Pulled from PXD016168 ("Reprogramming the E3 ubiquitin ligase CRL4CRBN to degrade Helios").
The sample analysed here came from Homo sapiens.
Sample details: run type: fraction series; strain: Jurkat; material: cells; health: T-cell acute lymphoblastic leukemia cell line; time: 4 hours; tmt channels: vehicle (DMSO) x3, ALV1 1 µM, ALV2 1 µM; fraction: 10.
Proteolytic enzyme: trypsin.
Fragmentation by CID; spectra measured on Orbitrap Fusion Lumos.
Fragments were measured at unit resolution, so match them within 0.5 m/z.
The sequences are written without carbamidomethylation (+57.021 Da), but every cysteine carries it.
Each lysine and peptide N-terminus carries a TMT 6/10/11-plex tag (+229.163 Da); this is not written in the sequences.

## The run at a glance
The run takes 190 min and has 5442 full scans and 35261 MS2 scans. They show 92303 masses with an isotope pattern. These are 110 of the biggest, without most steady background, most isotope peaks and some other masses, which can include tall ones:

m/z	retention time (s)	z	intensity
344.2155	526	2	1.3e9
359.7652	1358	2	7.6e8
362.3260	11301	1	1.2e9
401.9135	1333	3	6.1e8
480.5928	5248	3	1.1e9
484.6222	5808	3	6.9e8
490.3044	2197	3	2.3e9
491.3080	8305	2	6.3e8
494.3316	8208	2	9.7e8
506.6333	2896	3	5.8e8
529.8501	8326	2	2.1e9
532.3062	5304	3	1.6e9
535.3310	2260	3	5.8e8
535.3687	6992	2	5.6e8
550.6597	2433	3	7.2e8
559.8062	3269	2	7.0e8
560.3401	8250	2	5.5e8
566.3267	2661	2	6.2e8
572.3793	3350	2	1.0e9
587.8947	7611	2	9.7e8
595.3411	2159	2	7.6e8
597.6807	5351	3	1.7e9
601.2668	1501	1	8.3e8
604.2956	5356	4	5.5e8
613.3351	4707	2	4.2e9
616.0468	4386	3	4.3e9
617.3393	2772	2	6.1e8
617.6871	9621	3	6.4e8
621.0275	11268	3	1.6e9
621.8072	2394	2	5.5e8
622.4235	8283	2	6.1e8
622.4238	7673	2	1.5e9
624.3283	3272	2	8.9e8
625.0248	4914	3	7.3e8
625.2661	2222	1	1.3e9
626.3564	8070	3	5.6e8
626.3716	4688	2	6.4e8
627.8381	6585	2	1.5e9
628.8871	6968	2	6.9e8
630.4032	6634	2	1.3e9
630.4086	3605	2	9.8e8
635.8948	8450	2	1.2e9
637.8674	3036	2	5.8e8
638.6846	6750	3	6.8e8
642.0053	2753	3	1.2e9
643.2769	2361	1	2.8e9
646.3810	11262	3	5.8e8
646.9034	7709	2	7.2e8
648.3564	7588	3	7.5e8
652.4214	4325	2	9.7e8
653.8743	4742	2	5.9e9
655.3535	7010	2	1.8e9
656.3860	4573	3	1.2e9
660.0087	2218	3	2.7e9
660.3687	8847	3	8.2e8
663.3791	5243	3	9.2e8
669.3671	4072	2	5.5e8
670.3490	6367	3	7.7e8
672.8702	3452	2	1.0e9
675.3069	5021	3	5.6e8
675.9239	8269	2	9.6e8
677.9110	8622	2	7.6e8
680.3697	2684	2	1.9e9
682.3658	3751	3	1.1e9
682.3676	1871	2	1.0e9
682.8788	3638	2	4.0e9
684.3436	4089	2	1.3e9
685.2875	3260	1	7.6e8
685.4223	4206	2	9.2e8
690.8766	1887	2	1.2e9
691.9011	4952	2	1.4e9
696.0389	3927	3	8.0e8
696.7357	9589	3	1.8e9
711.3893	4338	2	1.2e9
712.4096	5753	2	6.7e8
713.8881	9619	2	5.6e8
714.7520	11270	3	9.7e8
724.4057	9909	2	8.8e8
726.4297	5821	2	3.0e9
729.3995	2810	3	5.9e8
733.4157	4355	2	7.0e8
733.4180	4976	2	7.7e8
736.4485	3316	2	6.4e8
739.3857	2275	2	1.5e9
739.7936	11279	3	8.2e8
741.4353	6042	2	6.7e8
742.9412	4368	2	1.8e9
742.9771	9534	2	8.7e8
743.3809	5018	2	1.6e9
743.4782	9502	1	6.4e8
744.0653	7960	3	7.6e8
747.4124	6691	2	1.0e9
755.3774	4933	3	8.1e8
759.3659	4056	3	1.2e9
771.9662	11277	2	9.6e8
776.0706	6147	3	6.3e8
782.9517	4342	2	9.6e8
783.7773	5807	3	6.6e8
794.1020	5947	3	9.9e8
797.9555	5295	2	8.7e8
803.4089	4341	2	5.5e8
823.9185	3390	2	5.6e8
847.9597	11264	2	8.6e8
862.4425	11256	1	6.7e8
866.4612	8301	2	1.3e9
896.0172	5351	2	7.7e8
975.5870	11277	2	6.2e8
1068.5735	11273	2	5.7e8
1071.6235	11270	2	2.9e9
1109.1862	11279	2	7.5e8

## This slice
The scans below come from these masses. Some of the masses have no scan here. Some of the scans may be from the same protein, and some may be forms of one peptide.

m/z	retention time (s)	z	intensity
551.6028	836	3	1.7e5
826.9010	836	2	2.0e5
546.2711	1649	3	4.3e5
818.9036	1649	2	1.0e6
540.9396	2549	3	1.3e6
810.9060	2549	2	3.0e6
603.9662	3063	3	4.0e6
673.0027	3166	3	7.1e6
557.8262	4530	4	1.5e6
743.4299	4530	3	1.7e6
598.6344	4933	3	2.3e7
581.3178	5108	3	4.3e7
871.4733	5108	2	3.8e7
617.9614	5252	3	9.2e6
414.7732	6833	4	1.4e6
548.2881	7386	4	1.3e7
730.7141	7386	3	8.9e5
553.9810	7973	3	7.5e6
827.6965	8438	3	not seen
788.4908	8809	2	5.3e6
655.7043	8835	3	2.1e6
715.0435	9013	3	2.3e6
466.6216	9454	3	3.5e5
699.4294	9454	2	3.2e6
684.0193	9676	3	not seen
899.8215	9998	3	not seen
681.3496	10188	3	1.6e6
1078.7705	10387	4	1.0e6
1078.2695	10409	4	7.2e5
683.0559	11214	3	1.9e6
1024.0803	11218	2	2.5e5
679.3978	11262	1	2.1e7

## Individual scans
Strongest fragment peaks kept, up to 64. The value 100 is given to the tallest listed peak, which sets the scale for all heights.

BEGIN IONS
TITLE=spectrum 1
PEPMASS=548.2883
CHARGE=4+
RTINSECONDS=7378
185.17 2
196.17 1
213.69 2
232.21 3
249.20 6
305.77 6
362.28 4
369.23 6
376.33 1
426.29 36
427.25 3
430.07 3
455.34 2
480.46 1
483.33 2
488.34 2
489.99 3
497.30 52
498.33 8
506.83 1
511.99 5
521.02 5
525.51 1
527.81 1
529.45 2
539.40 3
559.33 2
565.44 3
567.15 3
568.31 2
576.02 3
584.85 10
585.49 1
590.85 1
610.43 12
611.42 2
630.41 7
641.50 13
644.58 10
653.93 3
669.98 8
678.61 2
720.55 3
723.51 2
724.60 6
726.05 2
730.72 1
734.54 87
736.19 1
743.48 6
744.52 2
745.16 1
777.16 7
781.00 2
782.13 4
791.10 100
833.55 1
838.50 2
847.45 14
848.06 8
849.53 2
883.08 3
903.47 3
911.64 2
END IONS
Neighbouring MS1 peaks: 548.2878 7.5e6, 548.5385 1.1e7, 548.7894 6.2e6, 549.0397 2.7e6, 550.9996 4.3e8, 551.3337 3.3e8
Proposed peptide: EEAALCHQLGELLAGHGR - 0.99
Source protein: Tonsoku-like protein (TONSL, Q96HA7)
Fragment ions: 232.21 y2 | 369.23 y3 | 426.29 y4 | 213.69 y4++ | 497.30 y5 | 249.20 y5++ | 610.43 y6 | 305.77 y6++ | 362.28 y7++ | 455.34 y9++ | 644.58 y12++ | 724.60 y13++ | 630.41 b4 | 743.48 b5 | 903.47 b6 | 584.85 b8++ | 641.50 b9++ | 669.98 b10++ | 734.54 b11++ | 791.10 b12++ | 847.45 b13++ | 883.08 b14++ | 911.64 b15++ | 427.25 y4 iso1 | 498.33 y5 iso1 | 611.42 y6 iso1 | 744.52 b5 iso1

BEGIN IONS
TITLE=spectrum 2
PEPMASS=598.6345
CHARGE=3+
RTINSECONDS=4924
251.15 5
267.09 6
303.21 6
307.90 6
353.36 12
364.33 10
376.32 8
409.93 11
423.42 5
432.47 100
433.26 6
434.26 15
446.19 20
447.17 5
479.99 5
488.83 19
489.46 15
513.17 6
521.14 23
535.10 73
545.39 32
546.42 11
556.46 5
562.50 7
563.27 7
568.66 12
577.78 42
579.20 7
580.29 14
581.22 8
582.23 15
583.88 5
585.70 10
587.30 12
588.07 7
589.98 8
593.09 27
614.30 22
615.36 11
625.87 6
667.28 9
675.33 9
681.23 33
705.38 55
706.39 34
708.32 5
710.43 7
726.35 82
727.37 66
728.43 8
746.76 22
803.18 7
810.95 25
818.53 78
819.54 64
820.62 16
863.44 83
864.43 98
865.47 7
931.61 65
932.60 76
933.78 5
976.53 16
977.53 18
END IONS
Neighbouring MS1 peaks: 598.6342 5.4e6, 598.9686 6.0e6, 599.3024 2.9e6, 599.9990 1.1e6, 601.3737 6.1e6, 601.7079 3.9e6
Proposed peptide: SEVCILHEYMQR - 0.99
Source protein: Microprocessor complex subunit DGCR8 (DGCR8, Q8WYQ5)
Fragment ions: 303.21 y2 | 434.26 y3 | 726.35 y5 | 863.44 y6 | 432.47 y6++ | 976.53 y7 | 488.83 y7++ | 446.19 b2 | 705.38 b4 | 353.36 b4++ | 818.53 b5 | 409.93 b5++ | 931.61 b6 | 535.10 b7++ | 681.23 b9++ | 746.76 b10++ | 580.29 y4-NH3 | 708.32 y5-H2O | 545.39 b3 or y8++ | 447.17 b2 iso1

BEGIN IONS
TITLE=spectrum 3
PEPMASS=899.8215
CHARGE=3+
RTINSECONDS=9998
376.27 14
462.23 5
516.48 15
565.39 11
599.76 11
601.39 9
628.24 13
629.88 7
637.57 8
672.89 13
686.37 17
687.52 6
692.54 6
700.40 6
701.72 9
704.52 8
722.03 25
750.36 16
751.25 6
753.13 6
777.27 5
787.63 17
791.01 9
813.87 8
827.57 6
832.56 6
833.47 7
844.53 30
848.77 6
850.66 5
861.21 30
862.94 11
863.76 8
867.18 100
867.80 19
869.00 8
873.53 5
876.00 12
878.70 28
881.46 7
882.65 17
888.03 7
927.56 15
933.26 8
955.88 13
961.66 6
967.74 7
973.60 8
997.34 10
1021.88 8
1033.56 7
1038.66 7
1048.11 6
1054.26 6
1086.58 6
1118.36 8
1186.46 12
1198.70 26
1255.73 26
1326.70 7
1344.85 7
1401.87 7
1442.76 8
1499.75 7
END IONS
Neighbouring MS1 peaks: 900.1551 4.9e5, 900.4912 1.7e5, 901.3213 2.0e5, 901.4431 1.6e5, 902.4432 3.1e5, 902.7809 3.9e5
Proposed peptide: KFS[Phospho]LDELAGPGAEGPSNLK - 0.90
Source protein: E3 ubiquitin-protein ligase RNF8 (RNF8, O76064)
Fragment ions: 376.27 y1 | 787.63 y5 | 844.53 y6 | 973.60 y7 | 1198.70 y10 | 599.76 y10++ | 1255.73 y11 | 628.24 y11++ | 1326.70 y12 | 565.39 b5++ | 629.88 b6++ | 686.37 b7++ | 1442.76 b8 | 722.03 b8++ | 1499.75 b9 | 862.94 b12++ | 927.56 b13++ | 1048.11 b16++ | 833.47 y15-H2O++ | 516.48 b5-H3PO4++ | 637.57 b7-H3PO4++ | 1344.85 b8-H3PO4 | 672.89 b8-H3PO4++ | 1401.87 b9-H3PO4 | 701.72 b9-H3PO4++ | 813.87 b12-H3PO4++ | 878.70 b13-H3PO4++ | 873.53 a3 | 750.36 b9++ or b10-H3PO4++ | 955.88 b14++ or b15-H3PO4++ | 867.18 precursor-H3PO4+++

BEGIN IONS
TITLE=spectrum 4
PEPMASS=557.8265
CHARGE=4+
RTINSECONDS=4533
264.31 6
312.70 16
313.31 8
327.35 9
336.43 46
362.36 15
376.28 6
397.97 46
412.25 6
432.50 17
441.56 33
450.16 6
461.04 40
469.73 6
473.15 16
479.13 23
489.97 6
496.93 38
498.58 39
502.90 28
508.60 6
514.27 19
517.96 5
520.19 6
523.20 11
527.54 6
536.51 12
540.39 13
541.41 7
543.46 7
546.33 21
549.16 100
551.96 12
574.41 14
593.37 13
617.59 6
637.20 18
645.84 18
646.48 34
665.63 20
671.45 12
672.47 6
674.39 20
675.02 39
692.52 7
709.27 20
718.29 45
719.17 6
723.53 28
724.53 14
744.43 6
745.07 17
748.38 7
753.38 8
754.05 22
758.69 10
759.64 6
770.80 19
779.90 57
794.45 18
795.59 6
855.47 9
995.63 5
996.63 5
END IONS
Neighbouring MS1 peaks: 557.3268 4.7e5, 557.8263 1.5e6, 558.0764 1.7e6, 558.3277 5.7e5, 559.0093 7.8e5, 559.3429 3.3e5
Proposed peptide: LSPPVASGGIPHQSPPTK - 0.99
Source protein: Msx2-interacting protein (SPEN, Q96T58)
Fragment ions: 376.28 y1 | 574.41 y3 | 671.45 y4 | 336.43 y4++ | 758.69 y5 | 617.59 y9++ | 645.84 y10++ | 674.39 y11++ | 718.29 y12++ | 479.13 y12+++ | 753.38 y13++ | 502.90 y13+++ | 723.53 b5 | 794.45 b6 | 397.97 b6++ | 995.63 b9 | 498.58 b9++ | 779.90 b14++ | 744.43 y13-H2O++ | 672.47 y4 iso1 | 724.53 b5 iso1 | 759.64 y5 iso1 | 795.59 b6 iso1

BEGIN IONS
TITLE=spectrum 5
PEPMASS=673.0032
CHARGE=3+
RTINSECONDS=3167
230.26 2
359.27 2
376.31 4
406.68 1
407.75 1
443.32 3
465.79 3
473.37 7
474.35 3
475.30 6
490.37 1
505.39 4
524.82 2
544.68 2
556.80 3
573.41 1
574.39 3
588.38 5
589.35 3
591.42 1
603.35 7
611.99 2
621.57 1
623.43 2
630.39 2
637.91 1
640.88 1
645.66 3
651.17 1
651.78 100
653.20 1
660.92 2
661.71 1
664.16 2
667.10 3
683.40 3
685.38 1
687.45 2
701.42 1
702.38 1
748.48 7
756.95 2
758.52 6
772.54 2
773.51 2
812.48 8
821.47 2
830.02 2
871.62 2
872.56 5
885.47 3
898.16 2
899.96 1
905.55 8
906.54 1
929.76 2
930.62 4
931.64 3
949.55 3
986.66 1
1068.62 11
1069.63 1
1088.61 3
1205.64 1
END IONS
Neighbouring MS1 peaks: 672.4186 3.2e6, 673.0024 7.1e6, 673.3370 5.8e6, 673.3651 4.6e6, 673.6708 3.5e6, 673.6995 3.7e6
Proposed peptide: ESQLAFYHCM[Oxidation]EK - 0.99
Source protein: Msx2-interacting protein (SPEN, Q96T58)
Fragment ions: 376.31 y1 | 505.39 y2 | 812.48 y4 | 949.55 y5 | 475.30 y5++ | 556.80 y6++ | 574.39 b3 | 687.45 b4 | 758.52 b5 | 905.55 b6 | 1068.62 b7 | 1205.64 b8 | 603.35 b8++ | 683.40 b9++ | 906.54 b6 iso1 | 1069.63 b7 iso1

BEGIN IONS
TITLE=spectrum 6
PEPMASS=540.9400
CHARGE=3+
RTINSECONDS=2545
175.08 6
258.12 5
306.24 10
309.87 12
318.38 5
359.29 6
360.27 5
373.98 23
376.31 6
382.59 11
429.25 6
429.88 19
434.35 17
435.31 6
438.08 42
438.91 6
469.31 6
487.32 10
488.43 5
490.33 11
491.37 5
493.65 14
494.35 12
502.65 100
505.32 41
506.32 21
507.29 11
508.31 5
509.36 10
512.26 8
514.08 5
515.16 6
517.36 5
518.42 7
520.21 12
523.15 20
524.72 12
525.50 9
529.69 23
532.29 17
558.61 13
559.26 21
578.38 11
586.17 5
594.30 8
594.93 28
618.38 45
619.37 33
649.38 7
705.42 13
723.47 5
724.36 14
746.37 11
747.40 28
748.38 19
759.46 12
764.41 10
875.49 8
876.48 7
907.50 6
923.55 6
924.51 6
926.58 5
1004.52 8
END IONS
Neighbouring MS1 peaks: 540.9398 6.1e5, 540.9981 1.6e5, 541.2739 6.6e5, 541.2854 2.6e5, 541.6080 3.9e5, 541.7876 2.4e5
Proposed peptide: EMQQQELAQMR - 0.99
Source protein: Transcription initiation factor TFIID subunit 4 (TAF4, O00268)
Fragment ions: 175.08 y1 | 306.24 y2 | 434.35 y3 | 505.32 y4 | 309.87 y5++ | 747.40 y6 | 875.49 y7 | 359.29 b1 | 490.33 b2 | 746.37 b4 | 559.26 b7++ | 594.30 b8++ | 487.32 y4-H2O | 649.38 b9-H2O++ | 438.08 b5++ or y7++ | 502.65 y8++ or b6++ | 618.38 y5 or b3 | 435.31 y3 iso1 | 491.37 b2 iso1

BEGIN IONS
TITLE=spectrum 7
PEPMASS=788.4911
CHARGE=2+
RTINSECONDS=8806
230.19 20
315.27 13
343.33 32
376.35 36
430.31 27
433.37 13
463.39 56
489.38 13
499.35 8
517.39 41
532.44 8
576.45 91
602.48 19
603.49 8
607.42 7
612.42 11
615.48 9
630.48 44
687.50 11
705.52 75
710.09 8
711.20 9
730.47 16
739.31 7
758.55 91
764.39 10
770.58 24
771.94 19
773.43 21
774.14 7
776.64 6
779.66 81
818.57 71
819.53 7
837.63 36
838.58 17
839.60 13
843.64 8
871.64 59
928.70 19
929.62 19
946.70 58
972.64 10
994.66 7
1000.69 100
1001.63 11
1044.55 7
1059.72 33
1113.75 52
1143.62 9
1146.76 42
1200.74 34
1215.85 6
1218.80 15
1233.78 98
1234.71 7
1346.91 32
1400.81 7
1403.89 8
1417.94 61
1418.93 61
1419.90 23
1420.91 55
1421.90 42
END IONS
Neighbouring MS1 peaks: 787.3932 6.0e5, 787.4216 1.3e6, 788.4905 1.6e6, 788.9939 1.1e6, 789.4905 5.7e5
Proposed peptide: LSSLQLELSK - 0.99
Source protein: Valine--tRNA ligase, mitochondrial (VARS2, Q5ST30)
Fragment ions: 376.35 y1 | 463.39 y2 | 576.45 y3 | 705.52 y4 | 818.57 y5 | 946.70 y6 | 1059.72 y7 | 1146.76 y8 | 1233.78 y9 | 343.33 b1 | 430.31 b2 | 517.39 b3 | 630.48 b4 | 758.55 b5 | 871.64 b6 | 1000.69 b7 | 1113.75 b8 | 1200.74 b9 | 687.50 y4-H2O | 928.70 y6-H2O | 929.62 y6-NH3 | 1215.85 y9-H2O | 499.35 b3-H2O | 612.42 b4-H2O | 315.27 a1 | 489.38 a3 | 602.48 a4 | 843.64 a6 | 972.64 a7 | 779.66 precursor-H2O++ | 819.53 y5 iso1 | 1001.63 b7 iso1 | 1234.71 y9 iso1

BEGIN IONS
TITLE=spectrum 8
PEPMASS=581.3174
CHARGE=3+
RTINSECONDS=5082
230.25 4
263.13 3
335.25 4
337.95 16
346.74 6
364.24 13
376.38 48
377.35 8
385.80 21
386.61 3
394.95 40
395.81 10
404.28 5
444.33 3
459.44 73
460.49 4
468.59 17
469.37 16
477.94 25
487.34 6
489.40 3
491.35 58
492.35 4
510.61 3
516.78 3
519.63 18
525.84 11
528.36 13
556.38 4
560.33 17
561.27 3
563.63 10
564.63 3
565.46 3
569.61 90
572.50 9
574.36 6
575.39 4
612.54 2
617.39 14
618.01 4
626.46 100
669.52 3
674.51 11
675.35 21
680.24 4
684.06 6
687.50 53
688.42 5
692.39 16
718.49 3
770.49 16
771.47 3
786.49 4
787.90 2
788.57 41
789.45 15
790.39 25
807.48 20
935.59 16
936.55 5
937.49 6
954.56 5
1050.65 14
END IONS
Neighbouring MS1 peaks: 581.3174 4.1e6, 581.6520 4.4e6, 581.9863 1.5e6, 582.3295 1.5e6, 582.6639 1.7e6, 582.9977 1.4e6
Proposed peptide: ASVSITFDNSDK - 0.99
Source protein: Structural maintenance of chromosomes protein 2 (SMC2, O95347)
Fragment ions: 376.38 y1 | 491.35 y2 | 692.39 y4 | 346.74 y4++ | 807.48 y5 | 404.28 y5++ | 954.56 y6 | 477.94 y6++ | 528.36 y7++ | 487.34 b3 | 574.36 b4 | 687.50 b5 | 788.57 b6 | 394.95 b6++ | 935.59 b7 | 468.59 b7++ | 1050.65 b8 | 525.84 b8++ | 626.46 b10++ | 684.06 b11++ | 560.33 y3-H2O | 674.51 y4-H2O | 790.39 y5-NH3 | 937.49 y6-NH3 | 556.38 b4-H2O | 770.49 b6-H2O | 385.80 b6-H2O++ | 617.39 b10-H2O++ | 459.44 a3 or b7-H2O++ | 377.35 y1 iso1 | 492.35 y2 iso1 | 561.27 y3-H2O iso1 | 688.42 b5 iso1 | 771.47 b6-H2O iso1

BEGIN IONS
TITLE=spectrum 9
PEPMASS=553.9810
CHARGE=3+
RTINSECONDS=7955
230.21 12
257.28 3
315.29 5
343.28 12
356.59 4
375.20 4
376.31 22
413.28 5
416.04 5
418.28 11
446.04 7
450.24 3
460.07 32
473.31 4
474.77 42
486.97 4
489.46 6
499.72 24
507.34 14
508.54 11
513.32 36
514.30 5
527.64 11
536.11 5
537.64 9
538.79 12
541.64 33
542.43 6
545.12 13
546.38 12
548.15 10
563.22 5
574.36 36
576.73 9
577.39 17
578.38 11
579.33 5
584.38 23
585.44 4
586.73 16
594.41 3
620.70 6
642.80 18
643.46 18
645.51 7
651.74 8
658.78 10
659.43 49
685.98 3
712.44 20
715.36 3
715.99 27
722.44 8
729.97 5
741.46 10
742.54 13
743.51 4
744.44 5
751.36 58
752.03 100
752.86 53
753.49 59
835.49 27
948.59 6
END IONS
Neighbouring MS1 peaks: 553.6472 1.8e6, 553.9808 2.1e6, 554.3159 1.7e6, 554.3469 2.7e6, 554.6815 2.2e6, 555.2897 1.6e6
Proposed peptide: DETFLLQAPLQR - 0.90
Source protein: Transcription initiation factor TFIID subunit 4 (TAF4, O00268)
Fragment ions: 513.32 y4 | 257.28 y4++ | 584.38 y5 | 712.44 y6 | 413.28 y7++ | 658.78 y11++ | 722.44 b4 | 835.49 b5 | 948.59 b6 | 474.77 b6++ | 538.79 b7++ | 574.36 b8++ | 548.15 precursor-H2O+++ | 514.30 y4 iso1 | 585.44 y5 iso1

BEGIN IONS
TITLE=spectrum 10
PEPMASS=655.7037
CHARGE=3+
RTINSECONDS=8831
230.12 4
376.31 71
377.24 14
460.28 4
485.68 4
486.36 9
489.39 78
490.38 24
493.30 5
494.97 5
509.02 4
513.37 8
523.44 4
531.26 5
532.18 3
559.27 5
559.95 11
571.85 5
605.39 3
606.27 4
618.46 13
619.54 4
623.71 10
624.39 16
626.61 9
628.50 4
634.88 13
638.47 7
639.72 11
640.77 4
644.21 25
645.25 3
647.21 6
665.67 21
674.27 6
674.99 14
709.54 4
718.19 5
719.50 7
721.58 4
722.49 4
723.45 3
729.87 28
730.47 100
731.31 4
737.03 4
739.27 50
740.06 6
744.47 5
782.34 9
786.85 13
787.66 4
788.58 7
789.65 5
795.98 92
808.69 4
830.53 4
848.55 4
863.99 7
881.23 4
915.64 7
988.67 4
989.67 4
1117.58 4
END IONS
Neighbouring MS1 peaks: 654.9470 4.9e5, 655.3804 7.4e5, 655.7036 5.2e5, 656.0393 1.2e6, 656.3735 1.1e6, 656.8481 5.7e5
Proposed peptide: no confident match

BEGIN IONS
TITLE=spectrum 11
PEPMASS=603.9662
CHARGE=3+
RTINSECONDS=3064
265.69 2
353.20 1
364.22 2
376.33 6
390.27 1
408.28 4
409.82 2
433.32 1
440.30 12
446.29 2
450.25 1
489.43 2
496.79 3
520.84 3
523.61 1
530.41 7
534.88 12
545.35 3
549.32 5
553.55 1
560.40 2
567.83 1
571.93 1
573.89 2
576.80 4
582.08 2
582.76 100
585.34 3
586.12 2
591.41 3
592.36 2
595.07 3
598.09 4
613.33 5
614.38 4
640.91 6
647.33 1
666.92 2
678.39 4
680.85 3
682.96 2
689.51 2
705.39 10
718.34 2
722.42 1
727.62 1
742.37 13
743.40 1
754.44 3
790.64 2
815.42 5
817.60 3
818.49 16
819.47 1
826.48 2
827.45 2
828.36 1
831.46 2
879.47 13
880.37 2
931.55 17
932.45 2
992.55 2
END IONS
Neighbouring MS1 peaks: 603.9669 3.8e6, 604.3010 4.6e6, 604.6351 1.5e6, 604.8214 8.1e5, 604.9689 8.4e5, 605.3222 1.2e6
Relative to scan 2, this peptide measures about 16.00 Da heavier. Recurring here: scan 2's b2, b4, b5, b6, b7++ and b9++. Shifted by that mass, divided by the ion's charge: scan 2's b10++ to 754.44, y5 to 742.37, y6 to 879.47, y6++ to 440.30, y7 to 992.55.
Proposed peptide: SEVCILHEYM[Oxidation]QR - 0.99
Source protein: Microprocessor complex subunit DGCR8 (DGCR8, Q8WYQ5)
Fragment ions: 613.33 y4 | 742.37 y5 | 879.47 y6 | 440.30 y6++ | 992.55 y7 | 496.79 y7++ | 446.29 b2 | 545.35 b3 | 705.39 b4 | 818.49 b5 | 931.55 b6 | 534.88 b7++ | 680.85 b9++ | 754.44 b10++ | 743.40 y5 iso1 | 819.47 b5 iso1 | 880.37 y6 iso1 | 932.45 b6 iso1

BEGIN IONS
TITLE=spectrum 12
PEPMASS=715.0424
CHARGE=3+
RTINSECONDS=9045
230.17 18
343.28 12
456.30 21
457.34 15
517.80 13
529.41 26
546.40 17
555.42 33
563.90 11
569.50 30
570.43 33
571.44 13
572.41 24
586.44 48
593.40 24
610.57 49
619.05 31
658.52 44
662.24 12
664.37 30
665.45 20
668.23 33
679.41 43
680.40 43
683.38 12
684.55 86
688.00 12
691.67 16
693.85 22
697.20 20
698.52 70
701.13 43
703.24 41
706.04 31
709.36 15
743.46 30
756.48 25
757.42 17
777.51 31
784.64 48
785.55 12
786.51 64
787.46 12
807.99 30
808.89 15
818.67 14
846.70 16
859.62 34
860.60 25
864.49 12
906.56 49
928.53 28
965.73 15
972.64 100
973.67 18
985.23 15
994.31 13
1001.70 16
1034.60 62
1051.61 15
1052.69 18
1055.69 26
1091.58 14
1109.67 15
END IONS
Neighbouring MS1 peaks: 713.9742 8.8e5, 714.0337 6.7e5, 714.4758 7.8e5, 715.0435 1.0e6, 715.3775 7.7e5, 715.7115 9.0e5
Proposed peptide: YAEALEQHWQELQLR - 0.99
Source protein: Tonsoku-like protein (TONSL, Q96HA7)
Fragment ions: 529.41 y4 | 658.52 y5 | 786.51 y6 | 972.64 y7 | 1109.67 y8 | 555.42 y8++ | 593.40 b3 | 664.37 b4 | 777.51 b5 | 906.56 b6 | 1034.60 b7 | 586.44 b8++ | 679.41 b9++ | 743.46 b10++ | 807.99 b11++ | 864.49 b12++ | 928.53 b13++ | 985.23 b14++ | 546.40 y8-H2O++ | 517.80 b7++ or y12+++ | 709.36 precursor-H2O+++ | 787.46 y6 iso1 | 973.67 y7 iso1

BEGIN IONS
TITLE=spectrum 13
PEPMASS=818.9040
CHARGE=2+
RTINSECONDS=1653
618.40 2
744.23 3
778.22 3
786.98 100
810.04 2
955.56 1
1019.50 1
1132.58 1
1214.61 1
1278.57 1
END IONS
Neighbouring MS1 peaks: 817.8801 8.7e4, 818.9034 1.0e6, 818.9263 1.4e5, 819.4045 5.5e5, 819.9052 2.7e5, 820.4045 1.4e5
Proposed peptide: EM[Oxidation]QQQELAQMR - 0.85; alternatively something unlisted - 0.15
Source protein: Transcription initiation factor TFIID subunit 4 (TAF4, O00268)
Fragment ions: 1019.50 b6 | 1132.58 b7 | 744.23 b4-H2O | 810.04 precursor-H2O++

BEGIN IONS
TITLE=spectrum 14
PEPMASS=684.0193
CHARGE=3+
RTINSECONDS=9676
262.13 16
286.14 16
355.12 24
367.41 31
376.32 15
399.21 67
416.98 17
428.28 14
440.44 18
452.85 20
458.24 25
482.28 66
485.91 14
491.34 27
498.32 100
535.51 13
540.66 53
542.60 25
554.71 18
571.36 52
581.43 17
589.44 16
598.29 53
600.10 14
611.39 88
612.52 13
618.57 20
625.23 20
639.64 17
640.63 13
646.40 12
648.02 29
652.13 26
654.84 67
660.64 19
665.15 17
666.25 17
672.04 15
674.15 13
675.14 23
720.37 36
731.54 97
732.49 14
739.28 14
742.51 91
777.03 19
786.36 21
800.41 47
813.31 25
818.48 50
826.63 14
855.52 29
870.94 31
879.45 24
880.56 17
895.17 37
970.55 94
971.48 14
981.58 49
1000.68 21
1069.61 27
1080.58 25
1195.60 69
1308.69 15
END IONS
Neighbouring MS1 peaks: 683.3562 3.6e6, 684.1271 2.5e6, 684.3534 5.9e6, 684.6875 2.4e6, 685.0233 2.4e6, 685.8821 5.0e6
Proposed peptide: NNICSYVDLMLVHSR - 0.99
Source protein: N-acetyllactosaminide beta-1,3-N-acetylglucosaminyltransferase 2 (B3GNT2, Q9NY97)
Fragment ions: 262.13 y2 | 399.21 y3 | 498.32 y4 | 611.39 y5 | 742.51 y6 | 855.52 y7 | 428.28 y7++ | 970.55 y8 | 485.91 y8++ | 1069.61 y9 | 535.51 y9++ | 660.64 y11++ | 458.24 b2 | 571.36 b3 | 818.48 b5 | 981.58 b6 | 1080.58 b7 | 540.66 b7++ | 1195.60 b8 | 598.29 b8++ | 1308.69 b9 | 654.84 b9++ | 720.37 b10++ | 777.03 b11++ | 826.63 b12++ | 895.17 b13++ | 800.41 b5-H2O | 589.44 b8-H2O++ | 286.14 y7+++ or b3++ | 731.54 b4 or y12-H2O++ | 612.52 y5 iso1 | 971.48 y8 iso1

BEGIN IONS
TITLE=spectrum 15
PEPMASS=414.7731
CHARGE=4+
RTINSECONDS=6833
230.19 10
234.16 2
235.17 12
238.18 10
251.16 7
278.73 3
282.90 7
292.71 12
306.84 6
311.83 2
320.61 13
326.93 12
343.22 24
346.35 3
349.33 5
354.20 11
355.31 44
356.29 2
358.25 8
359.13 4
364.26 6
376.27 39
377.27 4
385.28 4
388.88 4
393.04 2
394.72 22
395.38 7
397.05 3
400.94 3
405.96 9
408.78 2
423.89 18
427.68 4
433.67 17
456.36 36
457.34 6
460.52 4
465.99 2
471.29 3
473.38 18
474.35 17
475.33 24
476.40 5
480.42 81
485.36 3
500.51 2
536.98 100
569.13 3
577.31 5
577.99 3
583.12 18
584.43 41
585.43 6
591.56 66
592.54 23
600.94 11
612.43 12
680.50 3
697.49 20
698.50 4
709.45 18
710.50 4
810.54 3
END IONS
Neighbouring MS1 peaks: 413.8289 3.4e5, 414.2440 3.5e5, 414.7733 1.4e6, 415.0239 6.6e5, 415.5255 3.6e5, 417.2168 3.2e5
Proposed peptide: ILQLLHPHVK - 0.99
Source protein: Microprocessor complex subunit DGCR8 (DGCR8, Q8WYQ5)
Fragment ions: 376.27 y1 | 475.33 y2 | 238.18 y2++ | 612.43 y3 | 709.45 y4 | 355.31 y4++ | 423.89 y5++ | 480.42 y6++ | 320.61 y6+++ | 536.98 y7++ | 600.94 y8++ | 343.22 b1 | 456.36 b2 | 584.43 b3 | 292.71 b3++ | 697.49 b4 | 810.54 b5 | 405.96 b5++ | 591.56 b8++ | 394.72 b8+++ | 680.50 b4-NH3 | 358.25 y1-H2O or y7+++ | 377.27 y1 iso1 | 476.40 y2 iso1 | 585.43 b3 iso1 | 698.50 b4 iso1 | 710.50 y4 iso1

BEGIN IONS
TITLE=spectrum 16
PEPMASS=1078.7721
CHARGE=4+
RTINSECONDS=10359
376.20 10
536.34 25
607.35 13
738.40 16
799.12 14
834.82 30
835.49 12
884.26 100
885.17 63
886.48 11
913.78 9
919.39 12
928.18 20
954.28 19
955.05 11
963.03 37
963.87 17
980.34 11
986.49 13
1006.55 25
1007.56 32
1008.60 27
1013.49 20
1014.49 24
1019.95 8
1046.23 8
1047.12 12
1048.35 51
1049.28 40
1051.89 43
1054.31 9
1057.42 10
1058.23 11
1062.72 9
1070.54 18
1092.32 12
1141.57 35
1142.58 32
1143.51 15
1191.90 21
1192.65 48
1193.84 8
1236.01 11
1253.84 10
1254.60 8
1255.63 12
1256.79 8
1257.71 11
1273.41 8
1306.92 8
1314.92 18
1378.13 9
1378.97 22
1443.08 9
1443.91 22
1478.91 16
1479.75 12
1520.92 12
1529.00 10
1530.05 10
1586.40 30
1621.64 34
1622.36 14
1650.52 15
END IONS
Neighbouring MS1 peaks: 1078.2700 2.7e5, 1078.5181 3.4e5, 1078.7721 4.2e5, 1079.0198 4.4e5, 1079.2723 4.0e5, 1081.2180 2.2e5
Proposed peptide: DAEALAAAQQHFNAVSAGLSSNEDGAEATLAGQM[Oxidation]MACK via the M+2 peak - 0.70; alternatively DAEALAAAQQHFNAVSAGLSSNEDGAEATLAGQMM[Oxidation]ACK via the M+2 peak - 0.10; alternatively DAEALAAAQQHFN[Deamidated]AVSAGLSSNEDGAEATLAGQM[Oxidation]MACK via the M+1 peak - 0.10
Source protein: Structural maintenance of chromosomes protein 2 (SMC2, O95347)
Fragment ions (top candidate): 376.20 y1 | 536.34 y2 | 607.35 y3 | 738.40 y4 | 1013.49 y6 | 1141.57 y8 | 1254.60 y9 | 799.12 b13++ | 834.82 b14++ | 884.26 b15++ | 963.03 b17++ | 1048.35 b19++ | 1378.13 b26++ | 1443.08 b27++ | 1529.00 b29++ | 1070.54 y7 or b9

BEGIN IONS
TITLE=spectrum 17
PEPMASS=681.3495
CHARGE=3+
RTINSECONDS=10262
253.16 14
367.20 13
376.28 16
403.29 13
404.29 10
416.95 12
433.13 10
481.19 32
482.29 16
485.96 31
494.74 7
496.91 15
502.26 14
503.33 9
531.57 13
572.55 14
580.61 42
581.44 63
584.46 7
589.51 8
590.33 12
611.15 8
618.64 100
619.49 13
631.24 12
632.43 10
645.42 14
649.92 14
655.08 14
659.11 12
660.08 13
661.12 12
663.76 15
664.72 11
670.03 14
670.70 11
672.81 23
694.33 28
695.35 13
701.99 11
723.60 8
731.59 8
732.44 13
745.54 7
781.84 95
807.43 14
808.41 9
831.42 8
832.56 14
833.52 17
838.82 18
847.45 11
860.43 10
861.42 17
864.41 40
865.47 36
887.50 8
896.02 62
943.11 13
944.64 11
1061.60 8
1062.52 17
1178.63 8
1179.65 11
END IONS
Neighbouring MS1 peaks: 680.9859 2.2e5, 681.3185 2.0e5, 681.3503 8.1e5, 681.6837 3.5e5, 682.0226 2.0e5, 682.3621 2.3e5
Proposed peptide: VQDLFCSVGLNVNNPH - 0.99
Source protein: Structural maintenance of chromosomes protein 2 (SMC2, O95347)
Fragment ions: 253.16 y2 | 367.20 y3 | 481.19 y4 | 694.33 y6 | 807.43 y7 | 864.41 y8 | 832.56 b5 | 1178.63 b8 | 618.64 b9++ | 781.84 b12++ | 847.45 y8-NH3 | 1061.60 b7-H2O | 1062.52 b7-NH3 | 695.35 y6 iso1

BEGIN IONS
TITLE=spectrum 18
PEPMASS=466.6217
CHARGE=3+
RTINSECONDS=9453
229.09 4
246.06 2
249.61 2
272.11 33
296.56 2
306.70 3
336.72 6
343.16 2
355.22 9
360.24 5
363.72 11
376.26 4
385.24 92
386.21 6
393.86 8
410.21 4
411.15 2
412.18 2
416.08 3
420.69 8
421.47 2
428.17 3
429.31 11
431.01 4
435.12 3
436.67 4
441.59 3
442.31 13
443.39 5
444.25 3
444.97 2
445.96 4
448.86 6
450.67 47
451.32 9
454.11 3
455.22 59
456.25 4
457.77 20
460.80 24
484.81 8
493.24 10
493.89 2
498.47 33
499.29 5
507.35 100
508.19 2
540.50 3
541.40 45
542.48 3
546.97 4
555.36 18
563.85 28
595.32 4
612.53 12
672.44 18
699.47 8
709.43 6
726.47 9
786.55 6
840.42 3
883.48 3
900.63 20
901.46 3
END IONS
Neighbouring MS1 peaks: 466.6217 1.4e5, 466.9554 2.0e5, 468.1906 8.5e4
Proposed peptide: IVVMNNLLPR - 0.99
Source protein: Putative PIP5K1A and PSMD4-like protein (PIPSL, A2A3N6) (or a close relative)
Fragment ions: 272.11 y2 | 385.24 y3 | 306.70 y5++ | 726.47 y6 | 363.72 y6++ | 429.31 y7++ | 442.31 b2 | 541.40 b3 | 672.44 b4 | 786.55 b5 | 900.63 b6 | 450.67 b6++ | 507.35 b7++ | 563.85 b8++ | 498.47 y4 or b7-H2O++ | 612.53 b9++ or y5 | 460.80 precursor-H2O+++ | 386.21 y3 iso1 | 443.39 b2 iso1 | 542.48 b3 iso1 | 901.46 b6 iso1

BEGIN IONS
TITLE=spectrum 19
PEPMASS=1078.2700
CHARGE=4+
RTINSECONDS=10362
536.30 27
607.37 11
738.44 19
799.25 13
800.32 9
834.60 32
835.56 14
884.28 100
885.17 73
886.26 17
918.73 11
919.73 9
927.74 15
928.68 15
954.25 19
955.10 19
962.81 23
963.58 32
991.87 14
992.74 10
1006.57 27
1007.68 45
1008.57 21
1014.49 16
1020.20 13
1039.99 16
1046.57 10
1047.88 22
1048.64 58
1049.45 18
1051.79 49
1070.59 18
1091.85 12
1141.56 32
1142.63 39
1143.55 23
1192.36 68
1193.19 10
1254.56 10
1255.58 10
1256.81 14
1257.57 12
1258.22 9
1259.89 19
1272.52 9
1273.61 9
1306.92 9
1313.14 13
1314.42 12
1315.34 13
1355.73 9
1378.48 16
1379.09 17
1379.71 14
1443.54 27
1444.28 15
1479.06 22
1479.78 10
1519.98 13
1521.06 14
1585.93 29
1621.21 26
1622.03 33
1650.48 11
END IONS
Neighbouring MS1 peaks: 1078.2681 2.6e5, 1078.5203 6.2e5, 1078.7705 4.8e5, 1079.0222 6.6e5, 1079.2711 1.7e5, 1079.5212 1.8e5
Proposed peptide: DAEALAAAQQHFNAVSAGLSSNEDGAEATLAGQM[Oxidation]MACK - 0.85; alternatively DAEALAAAQQHFNAVSAGLSSNEDGAEATLAGQMM[Oxidation]ACK - 0.10
Source protein: Structural maintenance of chromosomes protein 2 (SMC2, O95347)
Fragment ions (top candidate): 536.30 y2 | 607.37 y3 | 738.44 y4 | 1141.56 y8 | 1254.56 y9 | 1355.73 y10 | 1272.52 y23++ | 799.25 b13++ | 834.60 b14++ | 884.28 b15++ | 927.74 b16++ | 1091.85 b20++ | 1192.36 b22++ | 1256.81 b23++ | 1314.42 b24++ | 1378.48 b26++ | 1070.59 y7 or b9 | 1621.21 y29++ or b31++

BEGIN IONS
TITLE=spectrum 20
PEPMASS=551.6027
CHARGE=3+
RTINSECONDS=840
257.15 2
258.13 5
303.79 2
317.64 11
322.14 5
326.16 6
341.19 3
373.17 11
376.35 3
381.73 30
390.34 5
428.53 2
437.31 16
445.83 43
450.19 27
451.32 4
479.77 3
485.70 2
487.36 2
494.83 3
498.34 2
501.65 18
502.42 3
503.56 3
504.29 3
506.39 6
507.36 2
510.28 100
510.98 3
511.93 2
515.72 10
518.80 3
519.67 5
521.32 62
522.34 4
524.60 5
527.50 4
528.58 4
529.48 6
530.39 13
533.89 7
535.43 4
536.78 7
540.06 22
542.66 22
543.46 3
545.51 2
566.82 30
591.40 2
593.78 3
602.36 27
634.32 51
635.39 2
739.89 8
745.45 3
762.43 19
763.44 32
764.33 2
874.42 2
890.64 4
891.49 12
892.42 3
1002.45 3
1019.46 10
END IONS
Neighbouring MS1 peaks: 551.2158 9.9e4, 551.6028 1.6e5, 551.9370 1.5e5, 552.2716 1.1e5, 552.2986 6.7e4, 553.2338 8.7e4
Proposed peptide: EM[Oxidation]QQQELAQM[Oxidation]R - 0.99
Source protein: Transcription initiation factor TFIID subunit 4 (TAF4, O00268)
Fragment ions: 322.14 y2 | 450.19 y3 | 521.32 y4 | 763.44 y6 | 891.49 y7 | 506.39 b2 | 762.43 b4 | 445.83 b5++ | 566.82 b7++ | 602.36 b8++ | 739.89 b10++ | 504.29 y4-NH3 | 373.17 y6-H2O++ | 317.64 y5++ or b3++ | 381.73 b4++ or y6++ | 510.28 y8++ or b6++ | 634.32 y5 or b3 | 1019.46 b6 or y8 | 451.32 y3 iso1 | 507.36 b2 iso1 | 522.34 y4 iso1 | 764.33 y6 iso1 | 892.42 y7 iso1

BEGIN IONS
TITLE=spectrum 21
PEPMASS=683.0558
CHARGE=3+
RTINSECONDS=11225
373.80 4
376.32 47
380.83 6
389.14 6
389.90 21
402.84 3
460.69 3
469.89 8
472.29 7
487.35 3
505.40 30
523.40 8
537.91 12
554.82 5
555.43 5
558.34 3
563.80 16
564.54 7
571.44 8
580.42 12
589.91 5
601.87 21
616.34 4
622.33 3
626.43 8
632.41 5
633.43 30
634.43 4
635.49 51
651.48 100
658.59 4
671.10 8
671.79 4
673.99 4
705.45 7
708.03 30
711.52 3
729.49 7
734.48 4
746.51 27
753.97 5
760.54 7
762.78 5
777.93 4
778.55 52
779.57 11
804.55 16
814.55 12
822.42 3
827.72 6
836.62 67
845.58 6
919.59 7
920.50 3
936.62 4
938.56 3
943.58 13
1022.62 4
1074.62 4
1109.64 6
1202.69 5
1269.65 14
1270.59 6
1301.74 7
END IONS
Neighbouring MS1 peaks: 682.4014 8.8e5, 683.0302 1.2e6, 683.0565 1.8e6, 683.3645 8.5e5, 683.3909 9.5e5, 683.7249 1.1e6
Proposed peptide: DIISGVEMQVLQEK - 0.99
Source protein: Valine--tRNA ligase, mitochondrial (VARS2, Q5ST30)
Fragment ions: 376.32 y1 | 505.40 y2 | 633.43 y3 | 746.51 y4 | 373.80 y4++ | 845.58 y5 | 571.44 b3 | 814.55 b6 | 943.58 b7 | 472.29 b7++ | 1074.62 b8 | 537.91 b8++ | 1202.69 b9 | 601.87 b9++ | 1301.74 b10 | 651.48 b10++ | 708.03 b11++ | 836.62 b13++ | 729.49 y4-NH3 | 634.43 y3 iso1

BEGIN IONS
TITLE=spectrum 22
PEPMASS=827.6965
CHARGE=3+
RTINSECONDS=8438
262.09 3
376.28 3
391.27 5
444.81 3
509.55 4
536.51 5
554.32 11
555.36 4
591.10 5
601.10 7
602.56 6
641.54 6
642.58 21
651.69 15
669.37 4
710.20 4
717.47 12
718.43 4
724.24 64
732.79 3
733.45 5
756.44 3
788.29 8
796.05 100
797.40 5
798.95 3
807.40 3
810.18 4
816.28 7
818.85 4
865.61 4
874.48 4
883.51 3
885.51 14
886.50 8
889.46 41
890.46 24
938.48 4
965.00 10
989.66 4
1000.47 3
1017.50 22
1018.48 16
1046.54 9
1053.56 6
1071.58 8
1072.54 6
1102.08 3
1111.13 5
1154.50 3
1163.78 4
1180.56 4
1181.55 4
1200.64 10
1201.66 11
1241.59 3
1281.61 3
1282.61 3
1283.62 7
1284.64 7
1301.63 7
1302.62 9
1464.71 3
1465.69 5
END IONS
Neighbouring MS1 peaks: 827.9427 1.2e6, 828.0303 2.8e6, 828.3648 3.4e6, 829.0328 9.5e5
Proposed peptide: EFYSEWETYQGDYYESR - 0.99
Source protein: Msx2-interacting protein (SPEN, Q96T58)
Fragment ions: 391.27 y3 | 554.32 y4 | 717.47 y5 | 889.46 y7 | 1017.50 y8 | 1180.56 y9 | 1281.61 y10 | 798.95 y12++ | 669.37 b3 | 756.44 b4 | 885.51 b5 | 1071.58 b6 | 1200.64 b7 | 1301.63 b8 | 651.69 b8++ | 1464.71 b9 | 1000.47 y8-NH3 | 1283.62 b8-H2O | 642.58 b8-H2O++ | 724.24 b9-H2O++ | 555.36 y4 iso1 | 718.43 y5 iso1 | 886.50 b5 iso1 | 890.46 y7 iso1 | 1018.48 y8 iso1 | 1072.54 b6 iso1 | 1282.61 y10 iso1 | 1284.64 b8-H2O iso1

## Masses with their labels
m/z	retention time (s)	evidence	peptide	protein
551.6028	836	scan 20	EM[Oxidation]QQQELAQM[Oxidation]R	TAF4
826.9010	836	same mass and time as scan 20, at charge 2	EM[Oxidation]QQQELAQM[Oxidation]R	TAF4
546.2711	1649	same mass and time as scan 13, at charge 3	EM[Oxidation]QQQELAQMR	TAF4
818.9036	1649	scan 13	EM[Oxidation]QQQELAQMR	TAF4
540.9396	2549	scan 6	EMQQQELAQMR	TAF4
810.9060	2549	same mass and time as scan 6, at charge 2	EMQQQELAQMR	TAF4
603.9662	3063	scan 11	SEVCILHEYM[Oxidation]QR	DGCR8
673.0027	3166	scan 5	ESQLAFYHCM[Oxidation]EK	SPEN
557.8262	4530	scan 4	LSPPVASGGIPHQSPPTK	SPEN
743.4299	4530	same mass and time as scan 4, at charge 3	LSPPVASGGIPHQSPPTK	SPEN
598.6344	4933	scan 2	SEVCILHEYMQR	DGCR8
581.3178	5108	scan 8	ASVSITFDNSDK	SMC2
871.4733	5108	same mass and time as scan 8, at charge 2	ASVSITFDNSDK	SMC2
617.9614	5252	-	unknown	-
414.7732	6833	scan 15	ILQLLHPHVK	DGCR8
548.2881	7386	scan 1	EEAALCHQLGELLAGHGR	TONSL
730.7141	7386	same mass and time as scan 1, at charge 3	EEAALCHQLGELLAGHGR	TONSL
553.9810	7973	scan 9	DETFLLQAPLQR	TAF4
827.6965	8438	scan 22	EFYSEWETYQGDYYESR	SPEN
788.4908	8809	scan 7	LSSLQLELSK	VARS2
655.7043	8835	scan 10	unknown	-
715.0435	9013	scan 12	YAEALEQHWQELQLR	TONSL
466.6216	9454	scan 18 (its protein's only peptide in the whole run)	IVVMNNLLPR	PIPSL (or a close relative) (rests on one peptide)
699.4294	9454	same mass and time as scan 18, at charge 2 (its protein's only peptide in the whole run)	IVVMNNLLPR	PIPSL (or a close relative) (rests on one peptide)
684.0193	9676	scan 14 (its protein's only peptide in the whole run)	NNICSYVDLMLVHSR	B3GNT2 (rests on one peptide)
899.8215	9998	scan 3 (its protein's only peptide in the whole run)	KFS[Phospho]LDELAGPGAEGPSNLK	RNF8 (rests on one peptide)
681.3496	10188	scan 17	VQDLFCSVGLNVNNPH	SMC2
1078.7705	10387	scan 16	DAEALAAAQQHFNAVSAGLSSNEDGAEATLAGQM[Oxidation]MACK via the M+2 peak (modification uncertain)	SMC2
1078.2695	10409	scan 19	DAEALAAAQQHFNAVSAGLSSNEDGAEATLAGQM[Oxidation]MACK (site uncertain)	SMC2
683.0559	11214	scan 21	DIISGVEMQVLQEK	VARS2
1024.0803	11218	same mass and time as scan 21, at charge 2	DIISGVEMQVLQEK	VARS2
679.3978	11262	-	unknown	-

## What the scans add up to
- Scans 1 and 12: 2 peptides of Tonsoku-like protein (TONSL, Q96HA7). These scans cover residues 25-57 of its 1378 residues.
- Scans 2, 11 and 15: 2 peptides of Microprocessor complex subunit DGCR8 (DGCR8, Q8WYQ5). These scans cover residues 511-522 and 680-689 of its 773 residues.
- Scans 4, 5 and 22: 3 peptides of Msx2-interacting protein (SPEN, Q96T58). These scans cover residues 590-601, 656-672 and 2480-2497 of its 3664 residues.
- Scans 6, 9, 13 and 20: 2 peptides of Transcription initiation factor TFIID subunit 4 (TAF4, O00268). These scans cover residues 869-880 and 990-1000 of its 1085 residues.
- Scans 7 and 21: 2 peptides of Valine--tRNA ligase, mitochondrial (VARS2, Q5ST30). These scans cover residues 671-684 and 1031-1040 of its 1063 residues.
- Scans 8, 16, 17 and 19: 3 peptides of Structural maintenance of chromosomes protein 2 (SMC2, O95347). These scans cover residues 77-88, 127-142 and 369-406 of its 1197 residues.